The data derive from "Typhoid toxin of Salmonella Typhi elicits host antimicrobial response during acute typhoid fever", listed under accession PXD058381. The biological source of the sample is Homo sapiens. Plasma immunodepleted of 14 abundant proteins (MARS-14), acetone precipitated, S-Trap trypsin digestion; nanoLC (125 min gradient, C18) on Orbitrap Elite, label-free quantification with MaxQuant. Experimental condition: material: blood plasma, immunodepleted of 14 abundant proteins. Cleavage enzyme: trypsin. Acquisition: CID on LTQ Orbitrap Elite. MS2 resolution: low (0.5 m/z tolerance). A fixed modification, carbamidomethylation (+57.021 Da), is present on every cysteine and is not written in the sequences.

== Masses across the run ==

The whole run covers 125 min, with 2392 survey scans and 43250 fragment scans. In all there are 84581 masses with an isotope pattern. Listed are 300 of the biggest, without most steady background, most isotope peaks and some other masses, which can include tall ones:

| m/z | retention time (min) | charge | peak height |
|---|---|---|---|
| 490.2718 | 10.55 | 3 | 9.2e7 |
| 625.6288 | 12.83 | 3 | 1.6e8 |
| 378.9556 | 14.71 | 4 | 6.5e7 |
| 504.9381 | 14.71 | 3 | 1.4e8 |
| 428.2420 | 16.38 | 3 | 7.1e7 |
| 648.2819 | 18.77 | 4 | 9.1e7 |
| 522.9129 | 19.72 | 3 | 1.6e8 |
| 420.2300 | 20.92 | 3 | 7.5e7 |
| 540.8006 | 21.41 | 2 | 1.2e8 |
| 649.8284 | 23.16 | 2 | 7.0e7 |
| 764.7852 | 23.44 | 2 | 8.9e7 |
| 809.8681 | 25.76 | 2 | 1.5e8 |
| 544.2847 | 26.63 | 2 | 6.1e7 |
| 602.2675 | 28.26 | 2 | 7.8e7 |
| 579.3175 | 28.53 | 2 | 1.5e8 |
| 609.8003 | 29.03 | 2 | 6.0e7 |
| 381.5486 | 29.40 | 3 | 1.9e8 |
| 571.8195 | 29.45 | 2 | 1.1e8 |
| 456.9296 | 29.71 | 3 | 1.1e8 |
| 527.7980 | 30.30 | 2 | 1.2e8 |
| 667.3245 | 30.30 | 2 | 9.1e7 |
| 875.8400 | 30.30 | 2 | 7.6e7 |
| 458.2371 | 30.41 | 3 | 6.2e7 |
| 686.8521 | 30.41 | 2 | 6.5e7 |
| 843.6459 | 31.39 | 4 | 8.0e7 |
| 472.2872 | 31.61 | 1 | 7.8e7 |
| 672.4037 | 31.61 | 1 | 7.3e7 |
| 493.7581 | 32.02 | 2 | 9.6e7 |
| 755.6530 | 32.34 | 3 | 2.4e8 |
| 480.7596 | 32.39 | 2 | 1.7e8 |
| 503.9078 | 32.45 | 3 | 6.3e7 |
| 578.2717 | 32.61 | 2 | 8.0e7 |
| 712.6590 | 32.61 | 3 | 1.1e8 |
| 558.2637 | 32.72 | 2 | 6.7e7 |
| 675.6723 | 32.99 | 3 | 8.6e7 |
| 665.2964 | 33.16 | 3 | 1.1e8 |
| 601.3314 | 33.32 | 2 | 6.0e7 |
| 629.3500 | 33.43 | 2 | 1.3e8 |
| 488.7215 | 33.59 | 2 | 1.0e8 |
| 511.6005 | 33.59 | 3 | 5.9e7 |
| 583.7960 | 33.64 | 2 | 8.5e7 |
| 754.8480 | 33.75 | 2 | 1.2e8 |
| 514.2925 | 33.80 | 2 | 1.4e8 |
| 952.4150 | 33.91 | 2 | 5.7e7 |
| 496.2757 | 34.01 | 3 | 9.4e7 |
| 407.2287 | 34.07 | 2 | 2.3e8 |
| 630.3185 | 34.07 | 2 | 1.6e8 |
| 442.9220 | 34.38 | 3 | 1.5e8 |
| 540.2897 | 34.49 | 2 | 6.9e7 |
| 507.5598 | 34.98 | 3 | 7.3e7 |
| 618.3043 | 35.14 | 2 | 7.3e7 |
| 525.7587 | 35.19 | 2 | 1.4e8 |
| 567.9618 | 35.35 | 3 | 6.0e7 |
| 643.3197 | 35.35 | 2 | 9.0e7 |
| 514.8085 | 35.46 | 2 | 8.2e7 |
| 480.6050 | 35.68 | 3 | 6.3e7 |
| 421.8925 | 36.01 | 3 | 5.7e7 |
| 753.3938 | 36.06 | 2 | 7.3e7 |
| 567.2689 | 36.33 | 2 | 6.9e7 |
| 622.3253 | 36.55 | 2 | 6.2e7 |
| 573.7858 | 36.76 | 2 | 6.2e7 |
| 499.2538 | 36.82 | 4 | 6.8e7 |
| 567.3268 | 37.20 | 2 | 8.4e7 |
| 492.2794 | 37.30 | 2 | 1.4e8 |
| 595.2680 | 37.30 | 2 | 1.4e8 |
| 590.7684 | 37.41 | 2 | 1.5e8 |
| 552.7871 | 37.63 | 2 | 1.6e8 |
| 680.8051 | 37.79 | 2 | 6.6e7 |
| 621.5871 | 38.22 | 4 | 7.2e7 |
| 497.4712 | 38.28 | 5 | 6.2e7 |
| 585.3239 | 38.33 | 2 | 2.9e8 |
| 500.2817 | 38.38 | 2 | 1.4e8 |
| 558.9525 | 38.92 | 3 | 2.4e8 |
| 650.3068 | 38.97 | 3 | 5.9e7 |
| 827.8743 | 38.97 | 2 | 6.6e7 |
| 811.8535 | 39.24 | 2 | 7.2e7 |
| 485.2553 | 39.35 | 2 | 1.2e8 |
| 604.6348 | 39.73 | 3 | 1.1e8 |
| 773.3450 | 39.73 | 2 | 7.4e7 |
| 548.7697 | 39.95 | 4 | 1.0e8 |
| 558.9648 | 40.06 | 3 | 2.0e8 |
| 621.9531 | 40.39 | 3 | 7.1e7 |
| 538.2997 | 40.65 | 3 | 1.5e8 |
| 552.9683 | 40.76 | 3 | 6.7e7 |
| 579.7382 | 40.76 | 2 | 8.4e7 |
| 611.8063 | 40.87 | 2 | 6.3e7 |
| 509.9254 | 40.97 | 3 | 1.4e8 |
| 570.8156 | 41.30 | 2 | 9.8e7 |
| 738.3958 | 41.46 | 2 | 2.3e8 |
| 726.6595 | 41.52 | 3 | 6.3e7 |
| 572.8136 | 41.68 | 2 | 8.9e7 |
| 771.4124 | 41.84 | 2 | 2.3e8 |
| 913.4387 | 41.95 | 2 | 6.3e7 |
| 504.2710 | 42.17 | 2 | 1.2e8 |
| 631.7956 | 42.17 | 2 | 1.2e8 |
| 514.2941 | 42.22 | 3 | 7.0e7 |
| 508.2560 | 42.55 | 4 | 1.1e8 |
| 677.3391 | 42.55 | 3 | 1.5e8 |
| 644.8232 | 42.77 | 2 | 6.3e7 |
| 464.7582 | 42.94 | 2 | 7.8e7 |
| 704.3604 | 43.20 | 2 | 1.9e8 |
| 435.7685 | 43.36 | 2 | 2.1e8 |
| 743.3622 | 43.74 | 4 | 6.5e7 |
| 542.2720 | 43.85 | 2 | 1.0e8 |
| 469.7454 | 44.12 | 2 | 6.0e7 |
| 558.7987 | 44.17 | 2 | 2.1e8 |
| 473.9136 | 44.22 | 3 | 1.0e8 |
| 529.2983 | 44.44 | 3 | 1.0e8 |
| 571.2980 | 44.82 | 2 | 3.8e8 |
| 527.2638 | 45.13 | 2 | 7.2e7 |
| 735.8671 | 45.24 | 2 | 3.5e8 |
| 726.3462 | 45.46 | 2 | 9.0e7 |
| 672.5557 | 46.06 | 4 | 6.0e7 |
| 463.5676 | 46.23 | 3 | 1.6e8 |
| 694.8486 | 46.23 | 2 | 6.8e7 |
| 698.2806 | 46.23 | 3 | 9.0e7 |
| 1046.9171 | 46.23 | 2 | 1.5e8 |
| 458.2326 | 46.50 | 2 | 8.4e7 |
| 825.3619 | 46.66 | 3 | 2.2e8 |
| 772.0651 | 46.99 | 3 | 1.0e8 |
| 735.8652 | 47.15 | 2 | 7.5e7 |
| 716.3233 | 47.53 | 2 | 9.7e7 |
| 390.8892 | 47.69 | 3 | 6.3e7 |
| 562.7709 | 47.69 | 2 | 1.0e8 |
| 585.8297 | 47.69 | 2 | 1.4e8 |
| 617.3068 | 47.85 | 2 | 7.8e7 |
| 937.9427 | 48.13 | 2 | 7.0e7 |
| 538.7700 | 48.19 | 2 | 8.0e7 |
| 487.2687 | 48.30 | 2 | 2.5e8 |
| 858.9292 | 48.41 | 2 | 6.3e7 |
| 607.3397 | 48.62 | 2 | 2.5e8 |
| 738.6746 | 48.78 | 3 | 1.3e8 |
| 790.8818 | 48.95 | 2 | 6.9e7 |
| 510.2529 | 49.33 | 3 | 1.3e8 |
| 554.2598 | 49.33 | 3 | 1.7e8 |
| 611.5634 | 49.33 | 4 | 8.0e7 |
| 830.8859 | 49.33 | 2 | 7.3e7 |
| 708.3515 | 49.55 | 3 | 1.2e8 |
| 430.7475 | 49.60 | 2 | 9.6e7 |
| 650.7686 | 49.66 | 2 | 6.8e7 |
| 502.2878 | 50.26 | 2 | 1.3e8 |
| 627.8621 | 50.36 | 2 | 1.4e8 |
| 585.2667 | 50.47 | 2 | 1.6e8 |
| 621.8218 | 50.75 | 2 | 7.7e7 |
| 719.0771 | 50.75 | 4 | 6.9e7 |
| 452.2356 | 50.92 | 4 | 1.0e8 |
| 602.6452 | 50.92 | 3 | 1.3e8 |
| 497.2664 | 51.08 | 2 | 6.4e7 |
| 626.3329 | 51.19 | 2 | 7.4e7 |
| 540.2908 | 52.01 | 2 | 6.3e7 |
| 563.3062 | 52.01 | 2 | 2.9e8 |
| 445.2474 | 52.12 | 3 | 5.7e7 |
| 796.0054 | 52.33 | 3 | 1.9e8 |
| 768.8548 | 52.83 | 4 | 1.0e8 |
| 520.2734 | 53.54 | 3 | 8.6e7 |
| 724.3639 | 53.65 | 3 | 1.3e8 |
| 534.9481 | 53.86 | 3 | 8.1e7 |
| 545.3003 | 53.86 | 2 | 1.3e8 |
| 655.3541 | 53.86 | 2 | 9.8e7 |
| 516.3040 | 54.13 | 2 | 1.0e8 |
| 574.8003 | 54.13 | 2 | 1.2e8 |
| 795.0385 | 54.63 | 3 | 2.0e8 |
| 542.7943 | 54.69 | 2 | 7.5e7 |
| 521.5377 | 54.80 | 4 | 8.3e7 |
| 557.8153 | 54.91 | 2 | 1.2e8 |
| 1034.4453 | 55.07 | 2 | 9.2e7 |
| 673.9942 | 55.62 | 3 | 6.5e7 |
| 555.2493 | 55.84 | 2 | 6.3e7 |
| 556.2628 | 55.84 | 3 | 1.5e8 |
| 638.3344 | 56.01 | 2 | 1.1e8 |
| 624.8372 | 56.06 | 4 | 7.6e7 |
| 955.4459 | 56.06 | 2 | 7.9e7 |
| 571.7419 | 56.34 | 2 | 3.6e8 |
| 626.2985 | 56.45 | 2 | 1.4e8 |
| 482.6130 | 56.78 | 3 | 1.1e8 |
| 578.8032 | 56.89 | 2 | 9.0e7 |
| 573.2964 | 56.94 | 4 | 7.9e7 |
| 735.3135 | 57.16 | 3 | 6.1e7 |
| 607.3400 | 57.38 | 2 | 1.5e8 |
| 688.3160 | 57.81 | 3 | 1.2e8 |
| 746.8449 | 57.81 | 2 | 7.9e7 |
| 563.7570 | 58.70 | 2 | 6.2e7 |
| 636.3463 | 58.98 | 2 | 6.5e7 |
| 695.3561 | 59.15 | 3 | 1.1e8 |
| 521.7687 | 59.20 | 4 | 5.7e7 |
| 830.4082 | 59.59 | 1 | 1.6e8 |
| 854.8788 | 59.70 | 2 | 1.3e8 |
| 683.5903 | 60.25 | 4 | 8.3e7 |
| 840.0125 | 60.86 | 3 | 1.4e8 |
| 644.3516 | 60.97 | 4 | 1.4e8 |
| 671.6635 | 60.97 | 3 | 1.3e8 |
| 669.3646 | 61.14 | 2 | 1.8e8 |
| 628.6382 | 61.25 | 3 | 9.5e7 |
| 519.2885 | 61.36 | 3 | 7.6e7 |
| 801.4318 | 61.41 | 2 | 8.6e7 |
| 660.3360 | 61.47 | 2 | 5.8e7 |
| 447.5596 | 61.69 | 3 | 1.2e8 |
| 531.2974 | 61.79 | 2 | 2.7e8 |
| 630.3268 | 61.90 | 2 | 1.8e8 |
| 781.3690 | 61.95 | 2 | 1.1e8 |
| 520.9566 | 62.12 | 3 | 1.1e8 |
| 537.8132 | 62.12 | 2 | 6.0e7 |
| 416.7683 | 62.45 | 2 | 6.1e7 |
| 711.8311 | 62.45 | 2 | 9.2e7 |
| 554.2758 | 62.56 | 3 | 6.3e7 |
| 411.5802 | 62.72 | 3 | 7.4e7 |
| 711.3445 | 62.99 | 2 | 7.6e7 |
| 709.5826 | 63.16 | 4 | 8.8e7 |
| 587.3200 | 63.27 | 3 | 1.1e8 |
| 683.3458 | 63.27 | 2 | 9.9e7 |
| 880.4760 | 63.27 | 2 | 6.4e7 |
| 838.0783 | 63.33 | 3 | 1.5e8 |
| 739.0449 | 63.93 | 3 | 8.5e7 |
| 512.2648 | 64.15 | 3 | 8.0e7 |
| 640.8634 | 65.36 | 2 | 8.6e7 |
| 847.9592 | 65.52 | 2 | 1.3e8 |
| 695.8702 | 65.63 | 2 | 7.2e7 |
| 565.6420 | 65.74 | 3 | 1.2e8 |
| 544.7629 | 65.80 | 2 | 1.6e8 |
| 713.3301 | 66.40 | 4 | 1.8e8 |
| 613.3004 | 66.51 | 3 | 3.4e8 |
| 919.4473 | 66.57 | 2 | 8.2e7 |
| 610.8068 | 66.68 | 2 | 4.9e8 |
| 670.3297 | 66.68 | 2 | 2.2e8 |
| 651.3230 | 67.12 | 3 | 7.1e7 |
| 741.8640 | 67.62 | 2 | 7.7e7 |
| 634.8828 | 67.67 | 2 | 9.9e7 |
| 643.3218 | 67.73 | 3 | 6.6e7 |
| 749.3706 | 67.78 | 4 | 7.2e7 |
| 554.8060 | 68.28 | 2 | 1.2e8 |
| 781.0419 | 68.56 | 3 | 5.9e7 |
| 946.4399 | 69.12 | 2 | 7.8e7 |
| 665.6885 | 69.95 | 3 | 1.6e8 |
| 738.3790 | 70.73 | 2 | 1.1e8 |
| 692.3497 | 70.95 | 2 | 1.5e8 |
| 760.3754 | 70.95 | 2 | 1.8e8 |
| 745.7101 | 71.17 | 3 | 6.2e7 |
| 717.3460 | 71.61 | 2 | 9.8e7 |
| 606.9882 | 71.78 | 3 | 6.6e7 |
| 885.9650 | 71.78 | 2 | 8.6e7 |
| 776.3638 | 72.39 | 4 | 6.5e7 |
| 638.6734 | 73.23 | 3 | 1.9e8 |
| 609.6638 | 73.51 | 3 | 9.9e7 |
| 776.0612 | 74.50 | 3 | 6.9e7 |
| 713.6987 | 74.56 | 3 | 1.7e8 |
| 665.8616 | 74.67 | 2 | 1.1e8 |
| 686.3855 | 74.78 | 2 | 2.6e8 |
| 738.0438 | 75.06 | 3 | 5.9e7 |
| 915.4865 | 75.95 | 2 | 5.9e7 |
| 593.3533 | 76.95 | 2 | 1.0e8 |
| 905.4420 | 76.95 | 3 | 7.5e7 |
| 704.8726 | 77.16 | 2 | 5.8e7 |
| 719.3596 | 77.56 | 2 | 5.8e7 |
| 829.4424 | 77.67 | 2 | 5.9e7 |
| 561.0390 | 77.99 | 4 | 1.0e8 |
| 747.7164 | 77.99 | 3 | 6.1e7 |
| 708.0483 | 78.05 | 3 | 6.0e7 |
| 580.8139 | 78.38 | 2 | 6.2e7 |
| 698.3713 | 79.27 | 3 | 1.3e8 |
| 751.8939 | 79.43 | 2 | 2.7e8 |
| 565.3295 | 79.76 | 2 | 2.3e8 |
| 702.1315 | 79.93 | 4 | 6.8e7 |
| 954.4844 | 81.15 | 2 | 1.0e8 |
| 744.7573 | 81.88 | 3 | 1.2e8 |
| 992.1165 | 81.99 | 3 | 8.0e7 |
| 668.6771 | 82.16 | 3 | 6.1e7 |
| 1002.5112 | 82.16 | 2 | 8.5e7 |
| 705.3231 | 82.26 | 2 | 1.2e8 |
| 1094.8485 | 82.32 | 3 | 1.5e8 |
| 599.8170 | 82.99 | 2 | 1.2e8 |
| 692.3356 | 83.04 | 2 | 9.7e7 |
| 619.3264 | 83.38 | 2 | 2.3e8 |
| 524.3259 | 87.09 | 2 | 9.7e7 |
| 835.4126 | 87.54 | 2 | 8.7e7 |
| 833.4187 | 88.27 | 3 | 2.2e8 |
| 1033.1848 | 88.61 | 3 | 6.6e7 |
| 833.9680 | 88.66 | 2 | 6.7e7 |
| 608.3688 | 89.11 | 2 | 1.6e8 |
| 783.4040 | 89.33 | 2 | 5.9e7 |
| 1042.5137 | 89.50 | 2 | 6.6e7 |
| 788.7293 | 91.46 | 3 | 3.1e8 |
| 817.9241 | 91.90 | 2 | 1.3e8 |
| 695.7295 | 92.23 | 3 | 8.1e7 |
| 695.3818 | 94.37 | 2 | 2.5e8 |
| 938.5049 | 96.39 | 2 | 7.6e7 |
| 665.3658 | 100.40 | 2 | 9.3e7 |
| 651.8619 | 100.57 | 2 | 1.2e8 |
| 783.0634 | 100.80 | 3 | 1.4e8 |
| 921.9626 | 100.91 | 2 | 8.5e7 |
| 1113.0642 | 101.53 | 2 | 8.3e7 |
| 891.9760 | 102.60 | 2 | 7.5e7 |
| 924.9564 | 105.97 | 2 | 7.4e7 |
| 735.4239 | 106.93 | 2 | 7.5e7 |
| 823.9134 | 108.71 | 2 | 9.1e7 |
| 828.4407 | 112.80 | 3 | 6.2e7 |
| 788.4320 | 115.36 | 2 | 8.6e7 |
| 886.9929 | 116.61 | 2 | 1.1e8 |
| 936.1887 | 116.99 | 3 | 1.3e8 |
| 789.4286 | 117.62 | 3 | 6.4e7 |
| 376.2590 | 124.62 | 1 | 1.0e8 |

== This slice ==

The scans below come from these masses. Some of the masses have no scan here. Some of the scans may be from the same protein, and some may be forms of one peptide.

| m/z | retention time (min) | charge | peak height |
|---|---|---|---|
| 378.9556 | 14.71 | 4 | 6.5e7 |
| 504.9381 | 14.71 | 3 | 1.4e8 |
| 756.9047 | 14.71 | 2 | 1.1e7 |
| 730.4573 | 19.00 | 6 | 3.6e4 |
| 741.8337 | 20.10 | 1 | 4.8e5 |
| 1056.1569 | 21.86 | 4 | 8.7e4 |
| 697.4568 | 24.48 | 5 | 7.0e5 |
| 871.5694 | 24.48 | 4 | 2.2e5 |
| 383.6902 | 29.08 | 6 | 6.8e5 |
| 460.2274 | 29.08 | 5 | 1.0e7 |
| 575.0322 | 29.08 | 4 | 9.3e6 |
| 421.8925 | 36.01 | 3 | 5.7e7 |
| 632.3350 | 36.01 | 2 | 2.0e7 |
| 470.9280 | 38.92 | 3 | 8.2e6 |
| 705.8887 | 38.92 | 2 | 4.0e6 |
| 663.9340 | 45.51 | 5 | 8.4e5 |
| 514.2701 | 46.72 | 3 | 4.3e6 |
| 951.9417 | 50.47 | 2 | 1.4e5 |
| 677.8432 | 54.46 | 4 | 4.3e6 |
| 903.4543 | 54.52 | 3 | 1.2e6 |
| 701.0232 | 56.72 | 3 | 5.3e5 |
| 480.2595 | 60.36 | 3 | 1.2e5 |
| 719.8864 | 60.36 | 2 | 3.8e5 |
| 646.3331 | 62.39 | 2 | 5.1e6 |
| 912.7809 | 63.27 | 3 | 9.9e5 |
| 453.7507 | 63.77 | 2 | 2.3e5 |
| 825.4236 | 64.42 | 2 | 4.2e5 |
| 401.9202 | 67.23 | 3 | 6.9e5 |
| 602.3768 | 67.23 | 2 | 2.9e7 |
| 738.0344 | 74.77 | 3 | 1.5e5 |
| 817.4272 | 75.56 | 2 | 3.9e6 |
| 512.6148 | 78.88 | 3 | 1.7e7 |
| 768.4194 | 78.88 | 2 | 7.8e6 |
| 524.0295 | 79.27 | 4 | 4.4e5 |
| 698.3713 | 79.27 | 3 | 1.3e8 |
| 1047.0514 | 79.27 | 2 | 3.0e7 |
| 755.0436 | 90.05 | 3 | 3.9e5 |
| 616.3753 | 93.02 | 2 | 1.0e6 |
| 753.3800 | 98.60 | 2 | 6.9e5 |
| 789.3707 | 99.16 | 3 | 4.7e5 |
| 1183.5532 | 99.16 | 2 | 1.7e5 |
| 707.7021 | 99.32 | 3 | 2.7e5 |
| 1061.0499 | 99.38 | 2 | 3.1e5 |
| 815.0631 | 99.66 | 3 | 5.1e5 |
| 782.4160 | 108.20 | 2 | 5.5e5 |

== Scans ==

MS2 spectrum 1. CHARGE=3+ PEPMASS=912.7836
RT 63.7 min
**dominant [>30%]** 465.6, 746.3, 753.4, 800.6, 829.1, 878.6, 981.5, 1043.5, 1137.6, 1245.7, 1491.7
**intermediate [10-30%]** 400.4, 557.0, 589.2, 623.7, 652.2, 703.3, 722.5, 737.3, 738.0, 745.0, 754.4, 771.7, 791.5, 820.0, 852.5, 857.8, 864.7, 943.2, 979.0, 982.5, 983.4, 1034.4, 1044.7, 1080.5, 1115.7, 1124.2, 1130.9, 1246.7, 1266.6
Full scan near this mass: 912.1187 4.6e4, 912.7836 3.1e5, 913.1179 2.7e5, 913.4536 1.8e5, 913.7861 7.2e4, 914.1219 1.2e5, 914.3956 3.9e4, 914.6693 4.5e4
Proposed peptide: [Formyl]-HRQGPVNLLSDPEQGVEVTGQYER
Match confidence: 80%
Competing matches: none of these [20%]
Protein: Inter-alpha-trypsin inhibitor heavy chain H4 (ITIH4, Q14624), if the peptide is right
Fragment matches:
- 652.2: y5
- 753.4: y6
- 852.5: y7
- 981.5: y8
- 1080.5: y9
- 1137.6: y10
- 1491.7: y13
- 746.3: y13++
- 1115.7: y20++
- 703.3: b6
- 465.6: b8++
- 1130.9: b10
- 1245.7: b11
- 800.6: b14++
- 829.1: b15++
- 878.6: b16++
- 943.2: b17++
- 737.3: y13-H2O++
- 791.5: b14-H2O++
- 820.0: b15-H2O++
- 1043.5: b9 or b19++
- 754.4: y6 13C
- 982.5: y8 13C
- 1246.7: b11 13C

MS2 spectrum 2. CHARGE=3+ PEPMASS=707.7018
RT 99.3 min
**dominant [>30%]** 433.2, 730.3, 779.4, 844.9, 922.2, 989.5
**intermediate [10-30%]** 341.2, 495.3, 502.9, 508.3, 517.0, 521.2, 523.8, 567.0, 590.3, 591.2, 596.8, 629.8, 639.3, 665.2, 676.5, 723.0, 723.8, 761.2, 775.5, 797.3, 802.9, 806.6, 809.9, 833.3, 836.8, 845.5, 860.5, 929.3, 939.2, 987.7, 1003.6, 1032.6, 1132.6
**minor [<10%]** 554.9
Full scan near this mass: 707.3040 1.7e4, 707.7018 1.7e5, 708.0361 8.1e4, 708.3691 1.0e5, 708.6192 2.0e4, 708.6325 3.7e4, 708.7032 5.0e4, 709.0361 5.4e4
Proposed peptide: [Formyl]-KIYPTVNCQPLGMISLMK
Match confidence: 85%
Competing matches: none of these [15%]
Protein: Kininogen-1 (KNG1, P01042)
Fragment matches:
- 779.4: y7
- 989.5: y9
- 495.3: y9++
- 639.3: y11++
- 844.9: y15++
- 433.2: b3
- 730.3: b6
- 502.9: b8++
- 1132.6: b9
- 567.0: b9++
- 922.2: b16++

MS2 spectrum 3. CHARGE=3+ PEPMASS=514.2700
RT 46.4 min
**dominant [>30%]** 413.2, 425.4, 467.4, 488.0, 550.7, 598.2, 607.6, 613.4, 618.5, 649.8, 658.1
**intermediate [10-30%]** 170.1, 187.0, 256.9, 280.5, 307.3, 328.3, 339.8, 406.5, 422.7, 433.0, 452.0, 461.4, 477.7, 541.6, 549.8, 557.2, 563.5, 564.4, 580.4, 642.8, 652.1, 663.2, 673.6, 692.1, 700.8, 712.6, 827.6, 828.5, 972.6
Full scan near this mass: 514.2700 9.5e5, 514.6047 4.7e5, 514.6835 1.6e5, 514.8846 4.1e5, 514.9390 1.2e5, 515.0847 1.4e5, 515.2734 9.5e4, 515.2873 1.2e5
Proposed peptide: [Formyl]-IGEIKEETTSHLR
Match confidence: 85%
Competing matches: none of these [15%]
Protein: a variant or close relative of Kininogen-1 (KNG1, P01042)
Fragment matches:
- 425.4: y3
- 256.9: y4++
- 613.4: y5
- 307.3: y5++
- 422.7: y7++
- 972.6: y8
- 550.7: y9++
- 607.6: y10++
- 700.8: y12++
- 467.4: y12+++
- 328.3: b3
- 827.6: b7
- 549.8: b10-H2O++
- 618.5: b11-H2O++

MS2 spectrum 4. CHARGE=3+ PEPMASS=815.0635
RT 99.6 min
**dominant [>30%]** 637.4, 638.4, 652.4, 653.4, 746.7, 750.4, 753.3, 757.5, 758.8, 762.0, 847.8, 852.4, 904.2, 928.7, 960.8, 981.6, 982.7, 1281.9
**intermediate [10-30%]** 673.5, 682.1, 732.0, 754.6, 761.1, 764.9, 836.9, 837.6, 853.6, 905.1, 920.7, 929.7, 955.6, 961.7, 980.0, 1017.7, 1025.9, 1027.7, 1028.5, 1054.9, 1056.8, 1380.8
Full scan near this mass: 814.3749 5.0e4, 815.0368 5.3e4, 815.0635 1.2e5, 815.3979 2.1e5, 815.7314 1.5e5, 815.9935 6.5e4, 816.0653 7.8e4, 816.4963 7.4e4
Proposed peptide: [Formyl]-QGPVNLLSDPEQGVEVTGQYER
Match confidence: 40%
Competing matches: none of these [60%]
Protein: Inter-alpha-trypsin inhibitor heavy chain H4 (ITIH4, Q14624), if the peptide is right
Fragment matches:
- 652.4: y5
- 753.3: y6
- 852.4: y7
- 981.6: y8
- 746.7: y13++
- 847.8: y15++
- 904.2: y16++
- 960.8: y17++
- 1017.7: y18++
- 637.4: b6
- 750.4: b7
- 732.0: b14++
- 673.5: b13-H2O++
- 836.9: b16-H2O++
- 980.0: b19-H2O++
- 638.4: b6 13C
- 653.4: y5 13C
- 853.6: y7 13C
- 982.7: y8 13C

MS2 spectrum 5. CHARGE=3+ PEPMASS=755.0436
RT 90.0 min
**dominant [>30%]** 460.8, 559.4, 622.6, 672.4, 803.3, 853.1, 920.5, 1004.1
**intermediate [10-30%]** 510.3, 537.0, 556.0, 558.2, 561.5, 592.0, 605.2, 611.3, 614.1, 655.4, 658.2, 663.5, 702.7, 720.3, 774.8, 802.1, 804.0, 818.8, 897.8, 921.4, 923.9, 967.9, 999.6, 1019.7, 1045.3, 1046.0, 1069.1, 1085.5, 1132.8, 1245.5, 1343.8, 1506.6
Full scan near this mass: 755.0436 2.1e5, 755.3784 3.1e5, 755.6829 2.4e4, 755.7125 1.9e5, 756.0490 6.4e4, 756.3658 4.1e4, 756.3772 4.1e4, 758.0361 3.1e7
Proposed peptide: [Formyl]-KLGQSLDCNAEVYVVPWEK
Match confidence: 30%
Competing matches: KLGQS[Formyl]LDCNAEVYVVPWEK [5%]; none of these [65%]
The fragments leave the site open.
Protein: Kininogen-1 (KNG1, P01042), if the peptide is right
Fragment matches for the first candidate:
- 559.4: y4
- 920.5: y7
- 460.8: y7++
- 1019.7: y8
- 510.3: y8++
- 655.4: b6
- 558.2: b10++
- 622.6: b11++
- 1343.8: b12
- 672.4: b12++
- 1506.6: b13
- 803.3: b14++
- 853.1: b15++
- 663.5: b12-H2O++
- 658.2: y5 or y11-H2O++
- 921.4: y7 13C

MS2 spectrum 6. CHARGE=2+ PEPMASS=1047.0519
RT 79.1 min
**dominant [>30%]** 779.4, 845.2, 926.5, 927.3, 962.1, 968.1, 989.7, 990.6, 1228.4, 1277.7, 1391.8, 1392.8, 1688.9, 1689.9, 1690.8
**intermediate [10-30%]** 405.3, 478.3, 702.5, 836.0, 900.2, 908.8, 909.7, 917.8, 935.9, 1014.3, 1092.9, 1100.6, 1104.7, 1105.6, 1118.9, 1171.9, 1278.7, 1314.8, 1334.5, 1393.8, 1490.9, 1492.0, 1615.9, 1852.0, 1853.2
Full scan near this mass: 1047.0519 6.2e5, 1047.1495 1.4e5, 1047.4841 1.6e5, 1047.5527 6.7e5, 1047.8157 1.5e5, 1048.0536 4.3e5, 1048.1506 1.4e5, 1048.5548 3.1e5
Compared with scan 2, the neutral mass is about 27.99 Da lighter. Recurring here: that scan's y7, y9 and y15++. Shifted by that mass: scan 2's b3 to 405.3, b6 to 702.5, b9 to 1104.7.
Proposed peptide: KIYPTVNCQPLGMISLMK
Match confidence: 99%
Protein: Kininogen-1 (KNG1, P01042)
Fragment matches:
- 478.3: y4
- 779.4: y7
- 989.7: y9
- 1277.7: y11
- 1391.8: y12
- 1490.9: y13
- 1688.9: y15
- 845.2: y15++
- 1852.0: y16
- 926.5: y16++
- 405.3: b3
- 702.5: b6
- 1104.7: b9
- 1314.8: b11
- 1615.9: b14
- 908.8: b16++
- 1100.6: y10-NH3
- 836.0: y15-H2O++
- 917.8: y16-H2O++
- 990.6: y9 13C
- 1105.6: b9 13C
- 1278.7: y11 13C
- 1392.8: y12 13C
- 1492.0: y13 13C
- 1689.9: y15 13C

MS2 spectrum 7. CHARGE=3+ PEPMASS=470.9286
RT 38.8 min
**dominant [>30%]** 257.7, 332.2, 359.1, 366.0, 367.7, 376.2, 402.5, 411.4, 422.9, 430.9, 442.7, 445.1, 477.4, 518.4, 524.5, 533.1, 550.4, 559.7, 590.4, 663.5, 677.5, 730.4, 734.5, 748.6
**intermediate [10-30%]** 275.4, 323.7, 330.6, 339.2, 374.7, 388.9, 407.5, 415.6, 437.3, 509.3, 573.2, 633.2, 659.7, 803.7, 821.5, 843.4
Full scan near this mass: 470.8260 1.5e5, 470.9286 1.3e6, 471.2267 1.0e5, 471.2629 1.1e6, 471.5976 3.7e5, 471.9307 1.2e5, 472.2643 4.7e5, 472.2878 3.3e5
Proposed peptide: NHNALLASLTTQK
Match confidence: 99%
Protein: Attractin (ATRN, O75882)
Fragment matches:
- 275.4: y2
- 376.2: y3
- 477.4: y4
- 590.4: y5
- 677.5: y6
- 339.2: y6++
- 748.6: y7
- 374.7: y7++
- 437.3: b4
- 550.4: b5
- 663.5: b6
- 332.2: b6++
- 734.5: b7
- 367.7: b7++
- 821.5: b8
- 411.4: b8++
- 518.4: b10++
- 633.2: b12++
- 509.3: b10-H2O++

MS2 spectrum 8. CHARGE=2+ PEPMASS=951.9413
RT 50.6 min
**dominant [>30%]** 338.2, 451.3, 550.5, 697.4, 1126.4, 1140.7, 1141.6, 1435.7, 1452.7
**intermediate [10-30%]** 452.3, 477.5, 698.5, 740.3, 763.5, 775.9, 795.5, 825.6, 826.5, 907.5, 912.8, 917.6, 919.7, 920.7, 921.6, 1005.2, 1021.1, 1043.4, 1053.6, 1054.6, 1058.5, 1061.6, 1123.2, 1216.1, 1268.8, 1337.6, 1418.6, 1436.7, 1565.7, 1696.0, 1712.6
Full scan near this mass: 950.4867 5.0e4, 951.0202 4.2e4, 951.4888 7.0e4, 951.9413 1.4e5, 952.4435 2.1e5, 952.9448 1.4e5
Proposed peptide: [Formyl]-YNSQNQSNNQFVLYR
Match confidence: 80%
Competing matches: YNS[Formyl]QNQSNNQFVLYR [10%]
The fragments leave the site open.
Protein: Kininogen-1 (KNG1, P01042)
Fragment matches for the first candidate:
- 338.2: y2
- 451.3: y3
- 550.5: y4
- 697.4: y5
- 825.6: y6
- 1053.6: y8
- 1140.7: y9
- 1268.8: y10
- 763.5: b6
- 1452.7: b12
- 1565.7: b13
- 1435.7: b12-NH3
- 452.3: y3 13C
- 698.5: y5 13C
- 1054.6: y8 13C
- 1141.6: y9 13C
- 1436.7: b12-NH3 13C

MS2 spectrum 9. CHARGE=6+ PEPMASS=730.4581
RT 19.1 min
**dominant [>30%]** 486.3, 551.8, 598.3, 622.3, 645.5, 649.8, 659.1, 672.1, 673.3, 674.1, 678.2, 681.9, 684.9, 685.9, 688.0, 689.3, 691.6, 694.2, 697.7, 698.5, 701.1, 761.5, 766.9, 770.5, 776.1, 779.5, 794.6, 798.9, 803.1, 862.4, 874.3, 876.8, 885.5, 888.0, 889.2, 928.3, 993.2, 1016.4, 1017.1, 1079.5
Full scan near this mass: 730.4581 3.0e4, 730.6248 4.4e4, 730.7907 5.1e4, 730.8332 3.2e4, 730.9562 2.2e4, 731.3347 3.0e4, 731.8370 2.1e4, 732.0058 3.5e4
Proposed peptide: RTLDHDRCDQHTDCYSCTANTNDCHWCNDHCVPR at M+1
Match confidence: 30%
Competing matches: none of these [70%]
Protein: Attractin (ATRN, O75882), if the peptide is right
Fragment matches:
- 486.3: b4

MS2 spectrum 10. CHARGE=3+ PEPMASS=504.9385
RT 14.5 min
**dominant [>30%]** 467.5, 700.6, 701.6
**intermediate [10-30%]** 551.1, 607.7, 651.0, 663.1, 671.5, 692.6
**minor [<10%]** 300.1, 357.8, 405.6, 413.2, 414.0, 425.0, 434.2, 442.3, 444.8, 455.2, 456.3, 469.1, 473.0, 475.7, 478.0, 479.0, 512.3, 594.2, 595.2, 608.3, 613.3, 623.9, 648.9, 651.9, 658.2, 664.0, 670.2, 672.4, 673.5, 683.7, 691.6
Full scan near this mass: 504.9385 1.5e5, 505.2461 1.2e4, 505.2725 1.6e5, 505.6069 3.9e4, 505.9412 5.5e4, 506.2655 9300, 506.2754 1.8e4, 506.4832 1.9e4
Relative to scan 3, the neutral mass is about 27.99 Da lighter. The peaks in common include scan 3's y3, y9++, y10++, y12++ and y12+++. Shifted by that mass: scan 3's b3 to 300.1.
Proposed peptide: IGEIKEETTSHLR
Match confidence: 99%
Protein: a variant or close relative of Kininogen-1 (KNG1, P01042)
Fragment matches:
- 425.0: y3
- 512.3: y4
- 357.8: y6++
- 551.1: y9++
- 607.7: y10++
- 700.6: y12++
- 467.5: y12+++
- 300.1: b3
- 413.2: b4
- 670.2: b6

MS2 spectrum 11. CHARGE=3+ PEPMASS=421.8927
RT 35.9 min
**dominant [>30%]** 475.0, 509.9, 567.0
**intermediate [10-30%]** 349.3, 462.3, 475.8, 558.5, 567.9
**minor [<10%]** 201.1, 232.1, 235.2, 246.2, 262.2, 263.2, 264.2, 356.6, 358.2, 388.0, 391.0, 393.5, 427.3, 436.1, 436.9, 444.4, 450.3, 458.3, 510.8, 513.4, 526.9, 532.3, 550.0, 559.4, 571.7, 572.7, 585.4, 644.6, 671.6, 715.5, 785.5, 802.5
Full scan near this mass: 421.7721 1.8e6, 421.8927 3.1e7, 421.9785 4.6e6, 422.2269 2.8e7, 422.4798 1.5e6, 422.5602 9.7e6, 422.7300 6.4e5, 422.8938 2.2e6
Proposed peptide: MNFRPGVLSSR
Match confidence: 99%
Protein: Inter-alpha-trypsin inhibitor heavy chain H4 (ITIH4, Q14624)
Fragment matches:
- 262.2: y2
- 349.3: y3
- 462.3: y4
- 715.5: y7
- 358.2: y7++
- 509.9: y9++
- 567.0: y10++
- 246.2: b2
- 802.5: b7
- 458.3: b8++
- 532.3: b4-NH3

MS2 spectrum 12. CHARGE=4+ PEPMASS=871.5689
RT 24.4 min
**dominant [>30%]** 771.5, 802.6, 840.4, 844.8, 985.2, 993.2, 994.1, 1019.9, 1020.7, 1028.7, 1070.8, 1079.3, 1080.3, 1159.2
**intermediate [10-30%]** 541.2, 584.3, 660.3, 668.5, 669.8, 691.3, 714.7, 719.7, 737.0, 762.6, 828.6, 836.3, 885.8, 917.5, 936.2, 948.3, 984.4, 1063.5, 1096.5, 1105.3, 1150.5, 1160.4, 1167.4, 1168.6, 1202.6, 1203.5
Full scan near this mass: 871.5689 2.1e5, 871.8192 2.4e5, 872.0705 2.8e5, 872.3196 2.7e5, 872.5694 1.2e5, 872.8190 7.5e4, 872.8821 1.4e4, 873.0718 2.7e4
Proposed peptide: CDQHTDCYSCTANTNDCHWCNDHCVPR
Match confidence: 99%
Protein: Attractin (ATRN, O75882)
Fragment matches:
- 668.5: y5
- 828.6: y12++
- 885.8: y13++
- 936.2: y14++
- 993.2: y15++
- 1028.7: y16++
- 1079.3: y17++
- 1159.2: y18++
- 1202.6: y19++
- 948.3: y22+++
- 541.2: b4
- 1167.4: b9
- 584.3: b9++
- 714.7: b11++
- 985.2: b23+++

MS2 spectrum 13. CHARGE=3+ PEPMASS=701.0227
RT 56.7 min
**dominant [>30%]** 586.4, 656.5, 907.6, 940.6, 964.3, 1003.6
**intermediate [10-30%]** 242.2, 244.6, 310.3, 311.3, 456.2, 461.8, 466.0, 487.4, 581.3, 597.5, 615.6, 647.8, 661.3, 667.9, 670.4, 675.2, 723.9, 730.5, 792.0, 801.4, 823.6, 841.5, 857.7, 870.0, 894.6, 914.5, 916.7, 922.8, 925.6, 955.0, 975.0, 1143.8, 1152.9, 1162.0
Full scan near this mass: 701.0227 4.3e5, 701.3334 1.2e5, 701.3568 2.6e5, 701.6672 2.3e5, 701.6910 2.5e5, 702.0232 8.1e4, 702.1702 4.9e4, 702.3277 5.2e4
Proposed peptide: QQLLEQTVSASDADQQALR
Match confidence: 99%
Protein: Inter-alpha-trypsin inhibitor heavy chain H4 (ITIH4, Q14624)
Fragment matches:
- 487.4: y4
- 615.6: y5
- 730.5: y6
- 801.4: y7
- 916.7: y8
- 1003.6: y9
- 581.3: y11++
- 841.5: b7
- 940.6: b8
- 907.6: b17++
- 964.3: b18++
- 597.5: y5-H2O
- 857.7: y16-H2O++
- 823.6: b7-H2O
- 955.0: b18-H2O++

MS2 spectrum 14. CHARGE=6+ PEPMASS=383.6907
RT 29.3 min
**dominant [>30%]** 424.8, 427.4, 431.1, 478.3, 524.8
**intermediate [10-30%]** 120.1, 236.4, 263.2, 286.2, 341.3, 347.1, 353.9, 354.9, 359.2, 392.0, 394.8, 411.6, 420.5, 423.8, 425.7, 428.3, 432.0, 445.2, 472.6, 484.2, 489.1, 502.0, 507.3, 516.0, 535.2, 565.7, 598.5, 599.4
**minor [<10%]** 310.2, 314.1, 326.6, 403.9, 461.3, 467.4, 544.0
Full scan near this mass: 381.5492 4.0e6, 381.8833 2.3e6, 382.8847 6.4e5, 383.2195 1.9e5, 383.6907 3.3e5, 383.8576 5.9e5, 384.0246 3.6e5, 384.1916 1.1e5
Proposed peptide: FKLDDDLEHQGGHVLDHGHK
Match confidence: 90%
Protein: Kininogen-1 (KNG1, P01042)
Fragment matches:
- 341.3: y3
- 478.3: y4
- 310.2: b5++
- 120.1: Imm-F

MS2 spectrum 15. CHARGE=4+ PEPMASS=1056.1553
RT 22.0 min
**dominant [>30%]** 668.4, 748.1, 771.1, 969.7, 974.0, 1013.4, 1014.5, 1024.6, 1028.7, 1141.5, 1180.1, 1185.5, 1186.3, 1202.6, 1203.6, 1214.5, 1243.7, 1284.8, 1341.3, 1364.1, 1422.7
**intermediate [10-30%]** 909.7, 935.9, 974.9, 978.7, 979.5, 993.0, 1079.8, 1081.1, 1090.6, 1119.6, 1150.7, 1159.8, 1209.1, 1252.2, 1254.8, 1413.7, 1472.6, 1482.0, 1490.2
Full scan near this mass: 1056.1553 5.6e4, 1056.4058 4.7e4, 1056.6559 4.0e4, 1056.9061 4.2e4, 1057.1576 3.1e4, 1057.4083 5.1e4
Proposed peptide: TLDHDRCDQHTDCYSCTANTNDCHWCNDHCVPR at M+1
Match confidence: 65%
Competing matches: TLDHDRCDQHTDCYSCTAN[Deamidated]TNDCHWCNDHCVPR [10%]; TLDHDRCDQ[Deamidated]HTDCYSCTANTNDCHWCNDHCVPR [5%]; none of these [20%]
Protein: Attractin (ATRN, O75882), if the peptide is right
Fragment matches for the first candidate:
- 668.4: y5
- 1243.7: y9
- 771.1: y11++
- 935.9: y14++
- 993.0: y15++
- 1028.7: y16++
- 1202.6: y19++
- 1364.1: y21++
- 1013.4: b8
- 1141.5: b9
- 748.1: b12++
- 1341.3: b22++
- 1185.5: b28+++
- 909.7: b14++ or y21+++
- 1014.5: b8 13C

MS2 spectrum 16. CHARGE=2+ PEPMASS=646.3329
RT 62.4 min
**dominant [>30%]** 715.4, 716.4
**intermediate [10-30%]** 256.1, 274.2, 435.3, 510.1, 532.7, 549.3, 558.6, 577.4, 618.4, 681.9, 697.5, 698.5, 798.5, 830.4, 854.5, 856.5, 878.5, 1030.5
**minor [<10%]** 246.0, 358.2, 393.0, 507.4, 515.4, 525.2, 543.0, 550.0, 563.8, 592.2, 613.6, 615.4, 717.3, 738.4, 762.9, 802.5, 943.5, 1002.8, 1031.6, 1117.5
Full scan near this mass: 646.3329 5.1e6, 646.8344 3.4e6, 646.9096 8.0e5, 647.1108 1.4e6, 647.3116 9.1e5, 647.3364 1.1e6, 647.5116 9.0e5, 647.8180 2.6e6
Relative to scan 11, the neutral mass is about 27.99 Da heavier. The peaks in common include that scan's y7, y7++ and y9++. Shifted by that mass: scan 11's b2 to 274.2, b7 to 830.4.
Proposed peptide: [Formyl]-MNFRPGVLSSR
Match confidence: 80%
Competing matches: none of these [20%]
Protein: Inter-alpha-trypsin inhibitor heavy chain H4 (ITIH4, Q14624), if the peptide is right
Fragment matches:
- 618.4: y6
- 715.4: y7
- 358.2: y7++
- 510.1: y9++
- 274.2: b2
- 577.4: b4
- 830.4: b7
- 943.5: b8
- 1030.5: b9
- 1117.5: b10
- 697.5: y7-H2O
- 698.5: y7-NH3
- 854.5: y8-NH3
- 256.1: b2-H2O
- 246.0: a2
- 393.0: a3
- 549.3: a4
- 716.4: y7 13C

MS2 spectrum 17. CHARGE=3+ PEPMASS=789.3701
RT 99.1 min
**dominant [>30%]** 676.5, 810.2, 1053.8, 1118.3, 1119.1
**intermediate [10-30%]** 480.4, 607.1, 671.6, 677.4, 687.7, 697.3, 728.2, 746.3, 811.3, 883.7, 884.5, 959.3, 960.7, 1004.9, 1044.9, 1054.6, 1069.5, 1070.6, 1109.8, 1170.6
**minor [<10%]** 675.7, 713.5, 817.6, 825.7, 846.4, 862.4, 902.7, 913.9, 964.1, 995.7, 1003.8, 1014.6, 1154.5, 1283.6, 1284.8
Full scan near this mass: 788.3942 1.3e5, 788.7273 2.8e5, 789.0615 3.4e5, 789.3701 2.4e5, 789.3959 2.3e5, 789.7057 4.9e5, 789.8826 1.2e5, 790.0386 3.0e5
Proposed peptide: RLDYQEGPPGVEISCW[Dioxidation]SVEL
Match confidence: 85%
Competing matches: none of these [15%]
Protein: Inter-alpha-trypsin inhibitor heavy chain H4 (ITIH4, Q14624)
Fragment matches:
- 1154.5: y9
- 676.5: b5
- 862.4: b7
- 959.3: b8
- 480.4: b8++
- 607.1: b11++
- 671.6: b12++
- 728.2: b13++
- 960.7: b16++
- 1003.8: b17++
- 1053.8: b18++
- 1118.3: b19++
- 677.4: b5 13C

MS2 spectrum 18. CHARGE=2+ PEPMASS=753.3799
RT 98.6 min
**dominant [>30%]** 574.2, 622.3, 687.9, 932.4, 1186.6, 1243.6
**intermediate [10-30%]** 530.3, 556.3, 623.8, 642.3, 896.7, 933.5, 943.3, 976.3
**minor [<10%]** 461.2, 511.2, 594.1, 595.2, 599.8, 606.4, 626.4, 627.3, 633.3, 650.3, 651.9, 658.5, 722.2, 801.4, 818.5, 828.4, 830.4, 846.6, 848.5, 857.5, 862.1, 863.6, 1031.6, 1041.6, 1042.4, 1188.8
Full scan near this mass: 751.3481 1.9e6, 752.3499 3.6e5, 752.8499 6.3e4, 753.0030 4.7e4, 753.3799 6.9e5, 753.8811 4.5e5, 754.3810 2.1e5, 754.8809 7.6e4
Proposed peptide: IYPTVNCQPLGMI
Match confidence: 99%
Protein: Kininogen-1 (KNG1, P01042)
Fragment matches:
- 530.3: y5
- 658.5: y6
- 818.5: y7
- 932.4: y8
- 1031.6: y9
- 574.2: b5
- 848.5: b7
- 976.3: b8
- 1186.6: b10
- 1243.6: b11
- 801.4: y7-NH3
- 556.3: b5-H2O
- 830.4: b7-H2O
- 933.5: y8 13C

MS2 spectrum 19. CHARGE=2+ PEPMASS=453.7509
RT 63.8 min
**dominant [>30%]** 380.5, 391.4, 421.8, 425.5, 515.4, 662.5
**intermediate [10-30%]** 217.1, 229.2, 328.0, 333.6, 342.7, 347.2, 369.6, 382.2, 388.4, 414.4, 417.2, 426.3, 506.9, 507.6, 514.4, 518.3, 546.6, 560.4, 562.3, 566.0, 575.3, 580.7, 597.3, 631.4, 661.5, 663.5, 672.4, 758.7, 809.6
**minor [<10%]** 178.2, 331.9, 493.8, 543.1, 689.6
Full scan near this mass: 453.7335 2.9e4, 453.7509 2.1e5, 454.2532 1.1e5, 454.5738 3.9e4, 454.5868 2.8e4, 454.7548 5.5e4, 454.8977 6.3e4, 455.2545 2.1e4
Proposed peptide: none found

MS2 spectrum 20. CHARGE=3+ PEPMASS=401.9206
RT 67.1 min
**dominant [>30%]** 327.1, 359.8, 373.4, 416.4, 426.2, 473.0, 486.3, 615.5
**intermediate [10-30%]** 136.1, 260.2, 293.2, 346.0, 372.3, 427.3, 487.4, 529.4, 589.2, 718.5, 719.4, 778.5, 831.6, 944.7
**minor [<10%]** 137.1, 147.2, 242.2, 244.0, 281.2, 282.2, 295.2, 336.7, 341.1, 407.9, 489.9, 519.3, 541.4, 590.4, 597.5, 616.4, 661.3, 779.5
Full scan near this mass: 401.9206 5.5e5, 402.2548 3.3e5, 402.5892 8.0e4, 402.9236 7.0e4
Proposed peptide: RLGVYELLLK
Match confidence: 99%
Protein: Inter-alpha-trypsin inhibitor heavy chain H4 (ITIH4, Q14624)
Fragment matches:
- 147.2: y1
- 260.2: y2
- 373.4: y3
- 486.3: y4
- 244.0: y4++
- 615.5: y5
- 778.5: y6
- 327.1: b3
- 426.2: b4
- 589.2: b5
- 295.2: b5++
- 718.5: b6
- 359.8: b6++
- 831.6: b7
- 416.4: b7++
- 944.7: b8
- 473.0: b8++
- 529.4: b9++
- 597.5: y5-H2O
- 136.1: Imm-Y
- 427.3: b4 13C
- 487.4: y4 13C
- 590.4: b5 13C
- 616.4: y5 13C
- 719.4: b6 13C
- 779.5: y6 13C

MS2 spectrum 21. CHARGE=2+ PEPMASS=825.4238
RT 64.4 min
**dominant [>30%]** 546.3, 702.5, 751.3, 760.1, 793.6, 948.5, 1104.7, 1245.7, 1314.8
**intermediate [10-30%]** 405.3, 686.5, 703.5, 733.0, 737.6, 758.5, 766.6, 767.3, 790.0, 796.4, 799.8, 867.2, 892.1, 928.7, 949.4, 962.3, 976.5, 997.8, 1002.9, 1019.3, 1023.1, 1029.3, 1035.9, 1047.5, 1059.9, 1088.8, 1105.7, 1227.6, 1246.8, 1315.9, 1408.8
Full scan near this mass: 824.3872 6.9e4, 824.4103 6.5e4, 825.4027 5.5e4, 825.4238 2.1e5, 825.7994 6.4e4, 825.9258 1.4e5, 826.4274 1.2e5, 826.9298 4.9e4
Compared with scan 6, the neutral mass is about 443.26 Da lighter. The peaks in common include scan 6's b3, b6, b9 and b11. Shifted by that mass: scan 6's y9 to 546.3 (y5 here), y12 to 948.5 (y8 here), y13 to 1047.5 (y9 here), y15 to 1245.7 (y11 here), y16 to 1408.8 (y12 here).
Proposed peptide: KIYPTVNCQPLGM[Oxidation]I
Match confidence: 99%
Protein: Kininogen-1 (KNG1, P01042)
Fragment matches:
- 546.3: y5
- 948.5: y8
- 1047.5: y9
- 1245.7: y11
- 1408.8: y12
- 405.3: b3
- 702.5: b6
- 976.5: b8
- 1104.7: b9
- 1314.8: b11
- 686.5: b12++
- 760.1: b13++
- 1227.6: y11-H2O
- 703.5: b6 13C
- 949.4: y8 13C
- 1105.7: b9 13C
- 1246.8: y11 13C
- 1315.9: b11 13C

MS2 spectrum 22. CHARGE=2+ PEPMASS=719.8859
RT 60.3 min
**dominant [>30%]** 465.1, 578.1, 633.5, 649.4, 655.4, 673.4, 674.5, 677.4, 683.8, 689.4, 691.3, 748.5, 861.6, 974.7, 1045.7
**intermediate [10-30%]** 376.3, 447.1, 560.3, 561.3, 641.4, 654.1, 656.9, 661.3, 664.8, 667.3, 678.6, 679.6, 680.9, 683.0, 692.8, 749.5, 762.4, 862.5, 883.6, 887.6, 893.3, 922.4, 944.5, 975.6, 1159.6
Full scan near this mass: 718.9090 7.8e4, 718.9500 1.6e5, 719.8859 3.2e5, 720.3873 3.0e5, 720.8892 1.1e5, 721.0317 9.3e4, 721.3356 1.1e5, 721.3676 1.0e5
Against scan 7, the neutral mass is about 27.99 Da heavier. Recurring here: scan 7's y3, y6 and y7. Shifted by that mass: that scan's b4 to 465.1, b6 to 691.3, b7 to 762.4.
Proposed peptide: [Formyl]-NHNALLASLTTQK
Match confidence: 85%
Competing matches: none of these [15%]
Protein: Attractin (ATRN, O75882)
Fragment matches:
- 376.3: y3
- 677.4: y6
- 748.5: y7
- 861.6: y8
- 974.7: y9
- 1045.7: y10
- 1159.6: y11
- 649.4: y12++
- 465.1: b4
- 691.3: b6
- 762.4: b7
- 560.3: b5-H2O
- 561.3: b5-NH3
- 673.4: b6-H2O
- 944.5: b9-H2O
- 678.6: y6 13C
- 749.5: y7 13C
- 862.5: y8 13C
- 975.6: y9 13C

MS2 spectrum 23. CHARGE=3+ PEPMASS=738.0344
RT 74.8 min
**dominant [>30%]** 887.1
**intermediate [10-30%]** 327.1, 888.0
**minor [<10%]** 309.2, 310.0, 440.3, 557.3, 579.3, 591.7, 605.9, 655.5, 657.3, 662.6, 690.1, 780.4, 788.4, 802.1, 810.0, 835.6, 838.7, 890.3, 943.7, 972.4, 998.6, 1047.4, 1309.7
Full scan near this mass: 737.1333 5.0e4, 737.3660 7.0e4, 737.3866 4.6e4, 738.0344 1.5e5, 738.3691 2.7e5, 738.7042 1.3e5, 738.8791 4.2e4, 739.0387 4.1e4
Proposed peptide: [Formyl]-QLGLPGPPDVPDHAAYHPFR
Match confidence: 85%
Competing matches: none of these [15%]
Protein: Inter-alpha-trypsin inhibitor heavy chain H4 (ITIH4, Q14624)
Fragment matches:
- 887.1: y16++
- 591.7: y16+++
- 327.1: b3
- 440.3: b4

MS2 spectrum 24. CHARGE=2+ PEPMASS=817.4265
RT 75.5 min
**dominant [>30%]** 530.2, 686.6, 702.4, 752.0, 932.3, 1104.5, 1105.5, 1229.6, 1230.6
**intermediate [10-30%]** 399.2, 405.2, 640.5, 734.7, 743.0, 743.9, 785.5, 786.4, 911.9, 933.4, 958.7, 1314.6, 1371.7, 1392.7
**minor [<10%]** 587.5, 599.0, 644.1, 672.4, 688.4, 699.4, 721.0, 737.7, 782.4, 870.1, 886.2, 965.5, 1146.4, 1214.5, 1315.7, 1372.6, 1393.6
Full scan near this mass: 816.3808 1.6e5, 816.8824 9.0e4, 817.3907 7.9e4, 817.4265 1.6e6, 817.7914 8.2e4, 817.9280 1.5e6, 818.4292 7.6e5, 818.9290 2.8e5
Relative to scan 21, this peptide measures about 15.99 Da lighter. The peaks in common include that scan's b3, b6, b9, b11 and b12++. Shifted by that mass, divided by the ion's charge: that scan's b13++ to 752.0, y5 to 530.2, y8 to 932.3, y11 to 1229.6, y12 to 1392.7.
Proposed peptide: KIYPTVNCQPLGMI
Match confidence: 99%
Protein: Kininogen-1 (KNG1, P01042)
Fragment matches:
- 530.2: y5
- 932.3: y8
- 1229.6: y11
- 1392.7: y12
- 405.2: b3
- 702.4: b6
- 1104.5: b9
- 1314.6: b11
- 1371.7: b12
- 686.6: b12++
- 752.0: b13++
- 933.4: y8 13C
- 1105.5: b9 13C
- 1230.6: y11 13C
- 1315.7: b11 13C
- 1372.6: b12 13C
- 1393.6: y12 13C

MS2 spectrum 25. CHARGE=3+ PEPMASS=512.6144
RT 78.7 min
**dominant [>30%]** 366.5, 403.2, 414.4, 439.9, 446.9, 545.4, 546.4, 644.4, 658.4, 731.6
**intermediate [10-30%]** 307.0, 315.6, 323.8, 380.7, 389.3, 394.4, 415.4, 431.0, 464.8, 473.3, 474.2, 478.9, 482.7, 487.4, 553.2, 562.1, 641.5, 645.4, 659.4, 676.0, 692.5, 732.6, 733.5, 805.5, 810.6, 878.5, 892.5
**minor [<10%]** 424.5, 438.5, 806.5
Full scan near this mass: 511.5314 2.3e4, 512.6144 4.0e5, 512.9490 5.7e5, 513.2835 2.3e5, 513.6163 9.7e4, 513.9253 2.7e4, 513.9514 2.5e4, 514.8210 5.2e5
Proposed peptide: WKETLFSVMPGLK
Match confidence: 99%
Protein: Inter-alpha-trypsin inhibitor heavy chain H4 (ITIH4, Q14624)
Fragment matches:
- 414.4: y4
- 644.4: y6
- 731.6: y7
- 366.5: y7++
- 878.5: y8
- 439.9: y8++
- 658.4: b5
- 805.5: b6
- 403.2: b6++
- 892.5: b7
- 446.9: b7++
- 562.1: b9++
- 394.4: b6-H2O++
- 487.4: b8-H2O++ or y9-H2O++
- 545.4: y5 or b4
- 415.4: y4 13C
- 645.4: y6 13C
- 659.4: b5 13C
- 732.6: y7 13C
- 806.5: b6 13C

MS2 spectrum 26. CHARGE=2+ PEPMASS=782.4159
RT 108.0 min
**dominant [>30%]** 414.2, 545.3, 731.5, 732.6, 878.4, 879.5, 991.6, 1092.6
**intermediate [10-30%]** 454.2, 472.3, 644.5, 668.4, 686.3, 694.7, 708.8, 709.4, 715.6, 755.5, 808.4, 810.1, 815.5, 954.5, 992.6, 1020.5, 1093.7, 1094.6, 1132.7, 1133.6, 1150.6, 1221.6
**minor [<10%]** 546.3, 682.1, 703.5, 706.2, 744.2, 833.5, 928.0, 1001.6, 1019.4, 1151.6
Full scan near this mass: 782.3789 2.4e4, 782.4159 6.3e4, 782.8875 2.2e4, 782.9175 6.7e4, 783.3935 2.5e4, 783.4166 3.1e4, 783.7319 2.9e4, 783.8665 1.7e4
Compared with scan 25, the neutral mass is about 28.00 Da heavier. Shared peaks include scan 25's y4, y6, y7 and y8. Shifted by that mass: that scan's b5 to 686.3, b6 to 833.5.
Proposed peptide: [Formyl]-WKETLFSVMPGLK
Match confidence: 85%
Competing matches: none of these [15%]
Protein: Inter-alpha-trypsin inhibitor heavy chain H4 (ITIH4, Q14624)
Fragment matches:
- 414.2: y4
- 545.3: y5
- 644.5: y6
- 731.5: y7
- 878.4: y8
- 991.6: y9
- 1092.6: y10
- 1221.6: y11
- 472.3: b3
- 686.3: b5
- 833.5: b6
- 1019.4: b8
- 1150.6: b9
- 709.4: b12++
- 454.2: b3-H2O
- 668.4: b5-H2O
- 815.5: b6-H2O
- 1001.6: b8-H2O
- 546.3: y5 13C
- 879.5: y8 13C
- 992.6: y9 13C
- 1093.7: y10 13C
- 1151.6: b9 13C

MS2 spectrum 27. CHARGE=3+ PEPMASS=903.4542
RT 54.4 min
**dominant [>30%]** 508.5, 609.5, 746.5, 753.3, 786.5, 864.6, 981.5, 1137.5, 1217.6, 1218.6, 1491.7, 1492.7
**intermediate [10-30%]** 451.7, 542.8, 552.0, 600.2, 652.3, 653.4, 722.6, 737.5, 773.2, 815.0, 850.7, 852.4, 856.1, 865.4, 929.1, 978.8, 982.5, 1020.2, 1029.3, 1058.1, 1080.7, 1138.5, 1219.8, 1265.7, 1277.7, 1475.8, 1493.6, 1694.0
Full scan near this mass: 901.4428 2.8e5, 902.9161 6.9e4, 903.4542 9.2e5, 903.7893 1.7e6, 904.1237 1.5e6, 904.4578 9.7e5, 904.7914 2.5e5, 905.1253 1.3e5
Proposed peptide: HRQGPVNLLSDPEQGVEVTGQYER
Match confidence: 90%
Protein: Inter-alpha-trypsin inhibitor heavy chain H4 (ITIH4, Q14624)
Fragment matches:
- 652.3: y5
- 753.3: y6
- 852.4: y7
- 981.5: y8
- 1080.7: y9
- 1137.5: y10
- 1265.7: y11
- 1491.7: y13
- 746.5: y13++
- 451.7: b8++
- 508.5: b9++
- 552.0: b10++
- 1217.6: b11
- 609.5: b11++
- 722.6: b13++
- 786.5: b14++
- 815.0: b15++
- 864.6: b16++
- 929.1: b17++
- 978.8: b18++
- 1029.3: b19++
- 737.5: y13-H2O++
- 1020.2: b19-H2O++
- 653.4: y5 13C
- 982.5: y8 13C
- 1138.5: y10 13C
- 1218.6: b11 13C
- 1492.7: y13 13C

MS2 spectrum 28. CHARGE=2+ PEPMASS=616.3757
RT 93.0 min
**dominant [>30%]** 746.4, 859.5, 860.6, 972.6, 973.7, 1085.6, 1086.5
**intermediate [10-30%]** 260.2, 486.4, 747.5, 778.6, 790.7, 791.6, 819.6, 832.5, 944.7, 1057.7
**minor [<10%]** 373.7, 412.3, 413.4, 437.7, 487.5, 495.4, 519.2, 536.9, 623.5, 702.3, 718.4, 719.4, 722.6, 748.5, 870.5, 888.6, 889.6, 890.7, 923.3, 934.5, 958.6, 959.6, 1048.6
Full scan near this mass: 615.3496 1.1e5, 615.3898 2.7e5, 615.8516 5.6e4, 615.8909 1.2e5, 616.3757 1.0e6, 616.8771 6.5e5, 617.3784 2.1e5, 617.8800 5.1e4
Against scan 20, this peptide measures about 28.00 Da heavier. The peaks in common include that scan's y2, y4 and y6. Shifted by that mass, divided by the ion's charge: scan 20's b6 to 746.4, b6++ to 373.7, b7 to 859.5, b8 to 972.6.
Proposed peptide: [Formyl]-RLGVYELLLK
Match confidence: 80%
Competing matches: none of these [20%]
Protein: Inter-alpha-trypsin inhibitor heavy chain H4 (ITIH4, Q14624), if the peptide is right
Fragment matches:
- 260.2: y2
- 486.4: y4
- 778.6: y6
- 934.5: y8
- 746.4: b6
- 373.7: b6++
- 859.5: b7
- 972.6: b8
- 1085.6: b9
- 718.4: a6
- 944.7: a8
- 1057.7: a9
- 747.5: b6 13C
- 860.6: b7 13C
- 973.7: b8 13C
- 1086.5: b9 13C

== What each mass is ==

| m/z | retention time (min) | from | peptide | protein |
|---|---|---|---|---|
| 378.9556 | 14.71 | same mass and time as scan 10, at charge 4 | IGEIKEETTSHLR | a variant or close relative of KNG1 |
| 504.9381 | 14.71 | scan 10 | IGEIKEETTSHLR | a variant or close relative of KNG1 |
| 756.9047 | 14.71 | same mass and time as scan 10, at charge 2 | IGEIKEETTSHLR | a variant or close relative of KNG1 |
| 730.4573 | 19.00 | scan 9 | RTLDHDRCDQHTDCYSCTANTNDCHWCNDHCVPR at M+1 (only a guess) | ATRN, if the peptide is right |
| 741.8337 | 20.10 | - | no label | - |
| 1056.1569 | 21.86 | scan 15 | TLDHDRCDQHTDCYSCTANTNDCHWCNDHCVPR at M+1 (uncertain) | ATRN, if the peptide is right |
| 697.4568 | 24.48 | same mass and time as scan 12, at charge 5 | CDQHTDCYSCTANTNDCHWCNDHCVPR | ATRN |
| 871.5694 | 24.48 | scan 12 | CDQHTDCYSCTANTNDCHWCNDHCVPR | ATRN |
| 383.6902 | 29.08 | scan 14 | FKLDDDLEHQGGHVLDHGHK | KNG1 |
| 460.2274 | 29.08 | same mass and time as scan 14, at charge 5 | FKLDDDLEHQGGHVLDHGHK | KNG1 |
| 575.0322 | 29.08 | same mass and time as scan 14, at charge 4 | FKLDDDLEHQGGHVLDHGHK | KNG1 |
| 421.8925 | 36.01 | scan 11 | MNFRPGVLSSR | ITIH4 |
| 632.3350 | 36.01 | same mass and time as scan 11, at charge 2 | MNFRPGVLSSR | ITIH4 |
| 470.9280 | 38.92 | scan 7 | NHNALLASLTTQK | ATRN |
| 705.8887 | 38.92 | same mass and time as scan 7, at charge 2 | NHNALLASLTTQK | ATRN |
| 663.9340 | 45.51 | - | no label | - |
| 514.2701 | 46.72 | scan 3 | [Formyl]-IGEIKEETTSHLR | a variant or close relative of KNG1 |
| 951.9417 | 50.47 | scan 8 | [Formyl]-YNSQNQSNNQFVLYR (site uncertain) | KNG1 |
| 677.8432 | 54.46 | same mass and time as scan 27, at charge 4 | HRQGPVNLLSDPEQGVEVTGQYER | ITIH4 |
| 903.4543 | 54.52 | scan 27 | HRQGPVNLLSDPEQGVEVTGQYER | ITIH4 |
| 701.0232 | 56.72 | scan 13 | QQLLEQTVSASDADQQALR | ITIH4 |
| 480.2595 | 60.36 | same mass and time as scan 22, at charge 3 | [Formyl]-NHNALLASLTTQK | ATRN |
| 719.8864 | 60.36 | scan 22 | [Formyl]-NHNALLASLTTQK | ATRN |
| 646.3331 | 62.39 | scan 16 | [Formyl]-MNFRPGVLSSR (uncertain) | ITIH4, if the peptide is right |
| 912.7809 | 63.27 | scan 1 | [Formyl]-HRQGPVNLLSDPEQGVEVTGQYER (uncertain) | ITIH4, if the peptide is right |
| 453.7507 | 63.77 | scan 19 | no label | - |
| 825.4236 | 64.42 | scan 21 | KIYPTVNCQPLGM[Oxidation]I | KNG1 |
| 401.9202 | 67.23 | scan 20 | RLGVYELLLK | ITIH4 |
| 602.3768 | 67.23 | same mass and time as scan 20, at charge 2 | RLGVYELLLK | ITIH4 |
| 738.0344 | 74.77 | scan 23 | [Formyl]-QLGLPGPPDVPDHAAYHPFR | ITIH4 |
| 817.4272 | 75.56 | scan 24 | KIYPTVNCQPLGMI | KNG1 |
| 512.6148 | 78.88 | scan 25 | WKETLFSVMPGLK | ITIH4 |
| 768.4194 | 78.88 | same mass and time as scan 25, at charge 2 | WKETLFSVMPGLK | ITIH4 |
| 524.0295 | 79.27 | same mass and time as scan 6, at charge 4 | KIYPTVNCQPLGMISLMK | KNG1 |
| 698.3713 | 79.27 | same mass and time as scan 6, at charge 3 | KIYPTVNCQPLGMISLMK | KNG1 |
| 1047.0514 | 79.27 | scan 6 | KIYPTVNCQPLGMISLMK | KNG1 |
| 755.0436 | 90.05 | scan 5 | [Formyl]-KLGQSLDCNAEVYVVPWEK (only a guess) | KNG1, if the peptide is right |
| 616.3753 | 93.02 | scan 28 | [Formyl]-RLGVYELLLK (uncertain) | ITIH4, if the peptide is right |
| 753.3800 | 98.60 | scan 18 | IYPTVNCQPLGMI | KNG1 |
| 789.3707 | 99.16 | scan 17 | RLDYQEGPPGVEISCW[Dioxidation]SVEL | ITIH4 |
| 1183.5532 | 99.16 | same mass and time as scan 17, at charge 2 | RLDYQEGPPGVEISCW[Dioxidation]SVEL | ITIH4 |
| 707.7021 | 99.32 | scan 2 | [Formyl]-KIYPTVNCQPLGMISLMK | KNG1 |
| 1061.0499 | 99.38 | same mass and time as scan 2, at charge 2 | [Formyl]-KIYPTVNCQPLGMISLMK | KNG1 |
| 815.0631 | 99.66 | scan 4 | [Formyl]-QGPVNLLSDPEQGVEVTGQYER (only a guess) | ITIH4, if the peptide is right |
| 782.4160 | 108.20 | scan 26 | [Formyl]-WKETLFSVMPGLK | ITIH4 |

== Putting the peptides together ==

- Scans 2, 3, 6, 8, 10, 14, 18, 21 and 24: 6 peptides of Kininogen-1 (KNG1, P01042) or of its close relatives. Scan 5 may belong here too.
- Scans 7, 12 and 22: 2 peptides of Attractin (ATRN, O75882). These scans cover residues 704-730 and 818-830 of its 1429 residues. Scans 9 and 15 may belong here too.
- Scans 11, 13, 17, 20, 23, 25, 26 and 27: 7 peptides of Inter-alpha-trypsin inhibitor heavy chain H4 (ITIH4, Q14624). These scans cover residues 153-162, 554-572, 658-688, 752-775, 814-826 and 911-930 of its 930 residues. Scans 1, 4, 16 and 28 may belong here too.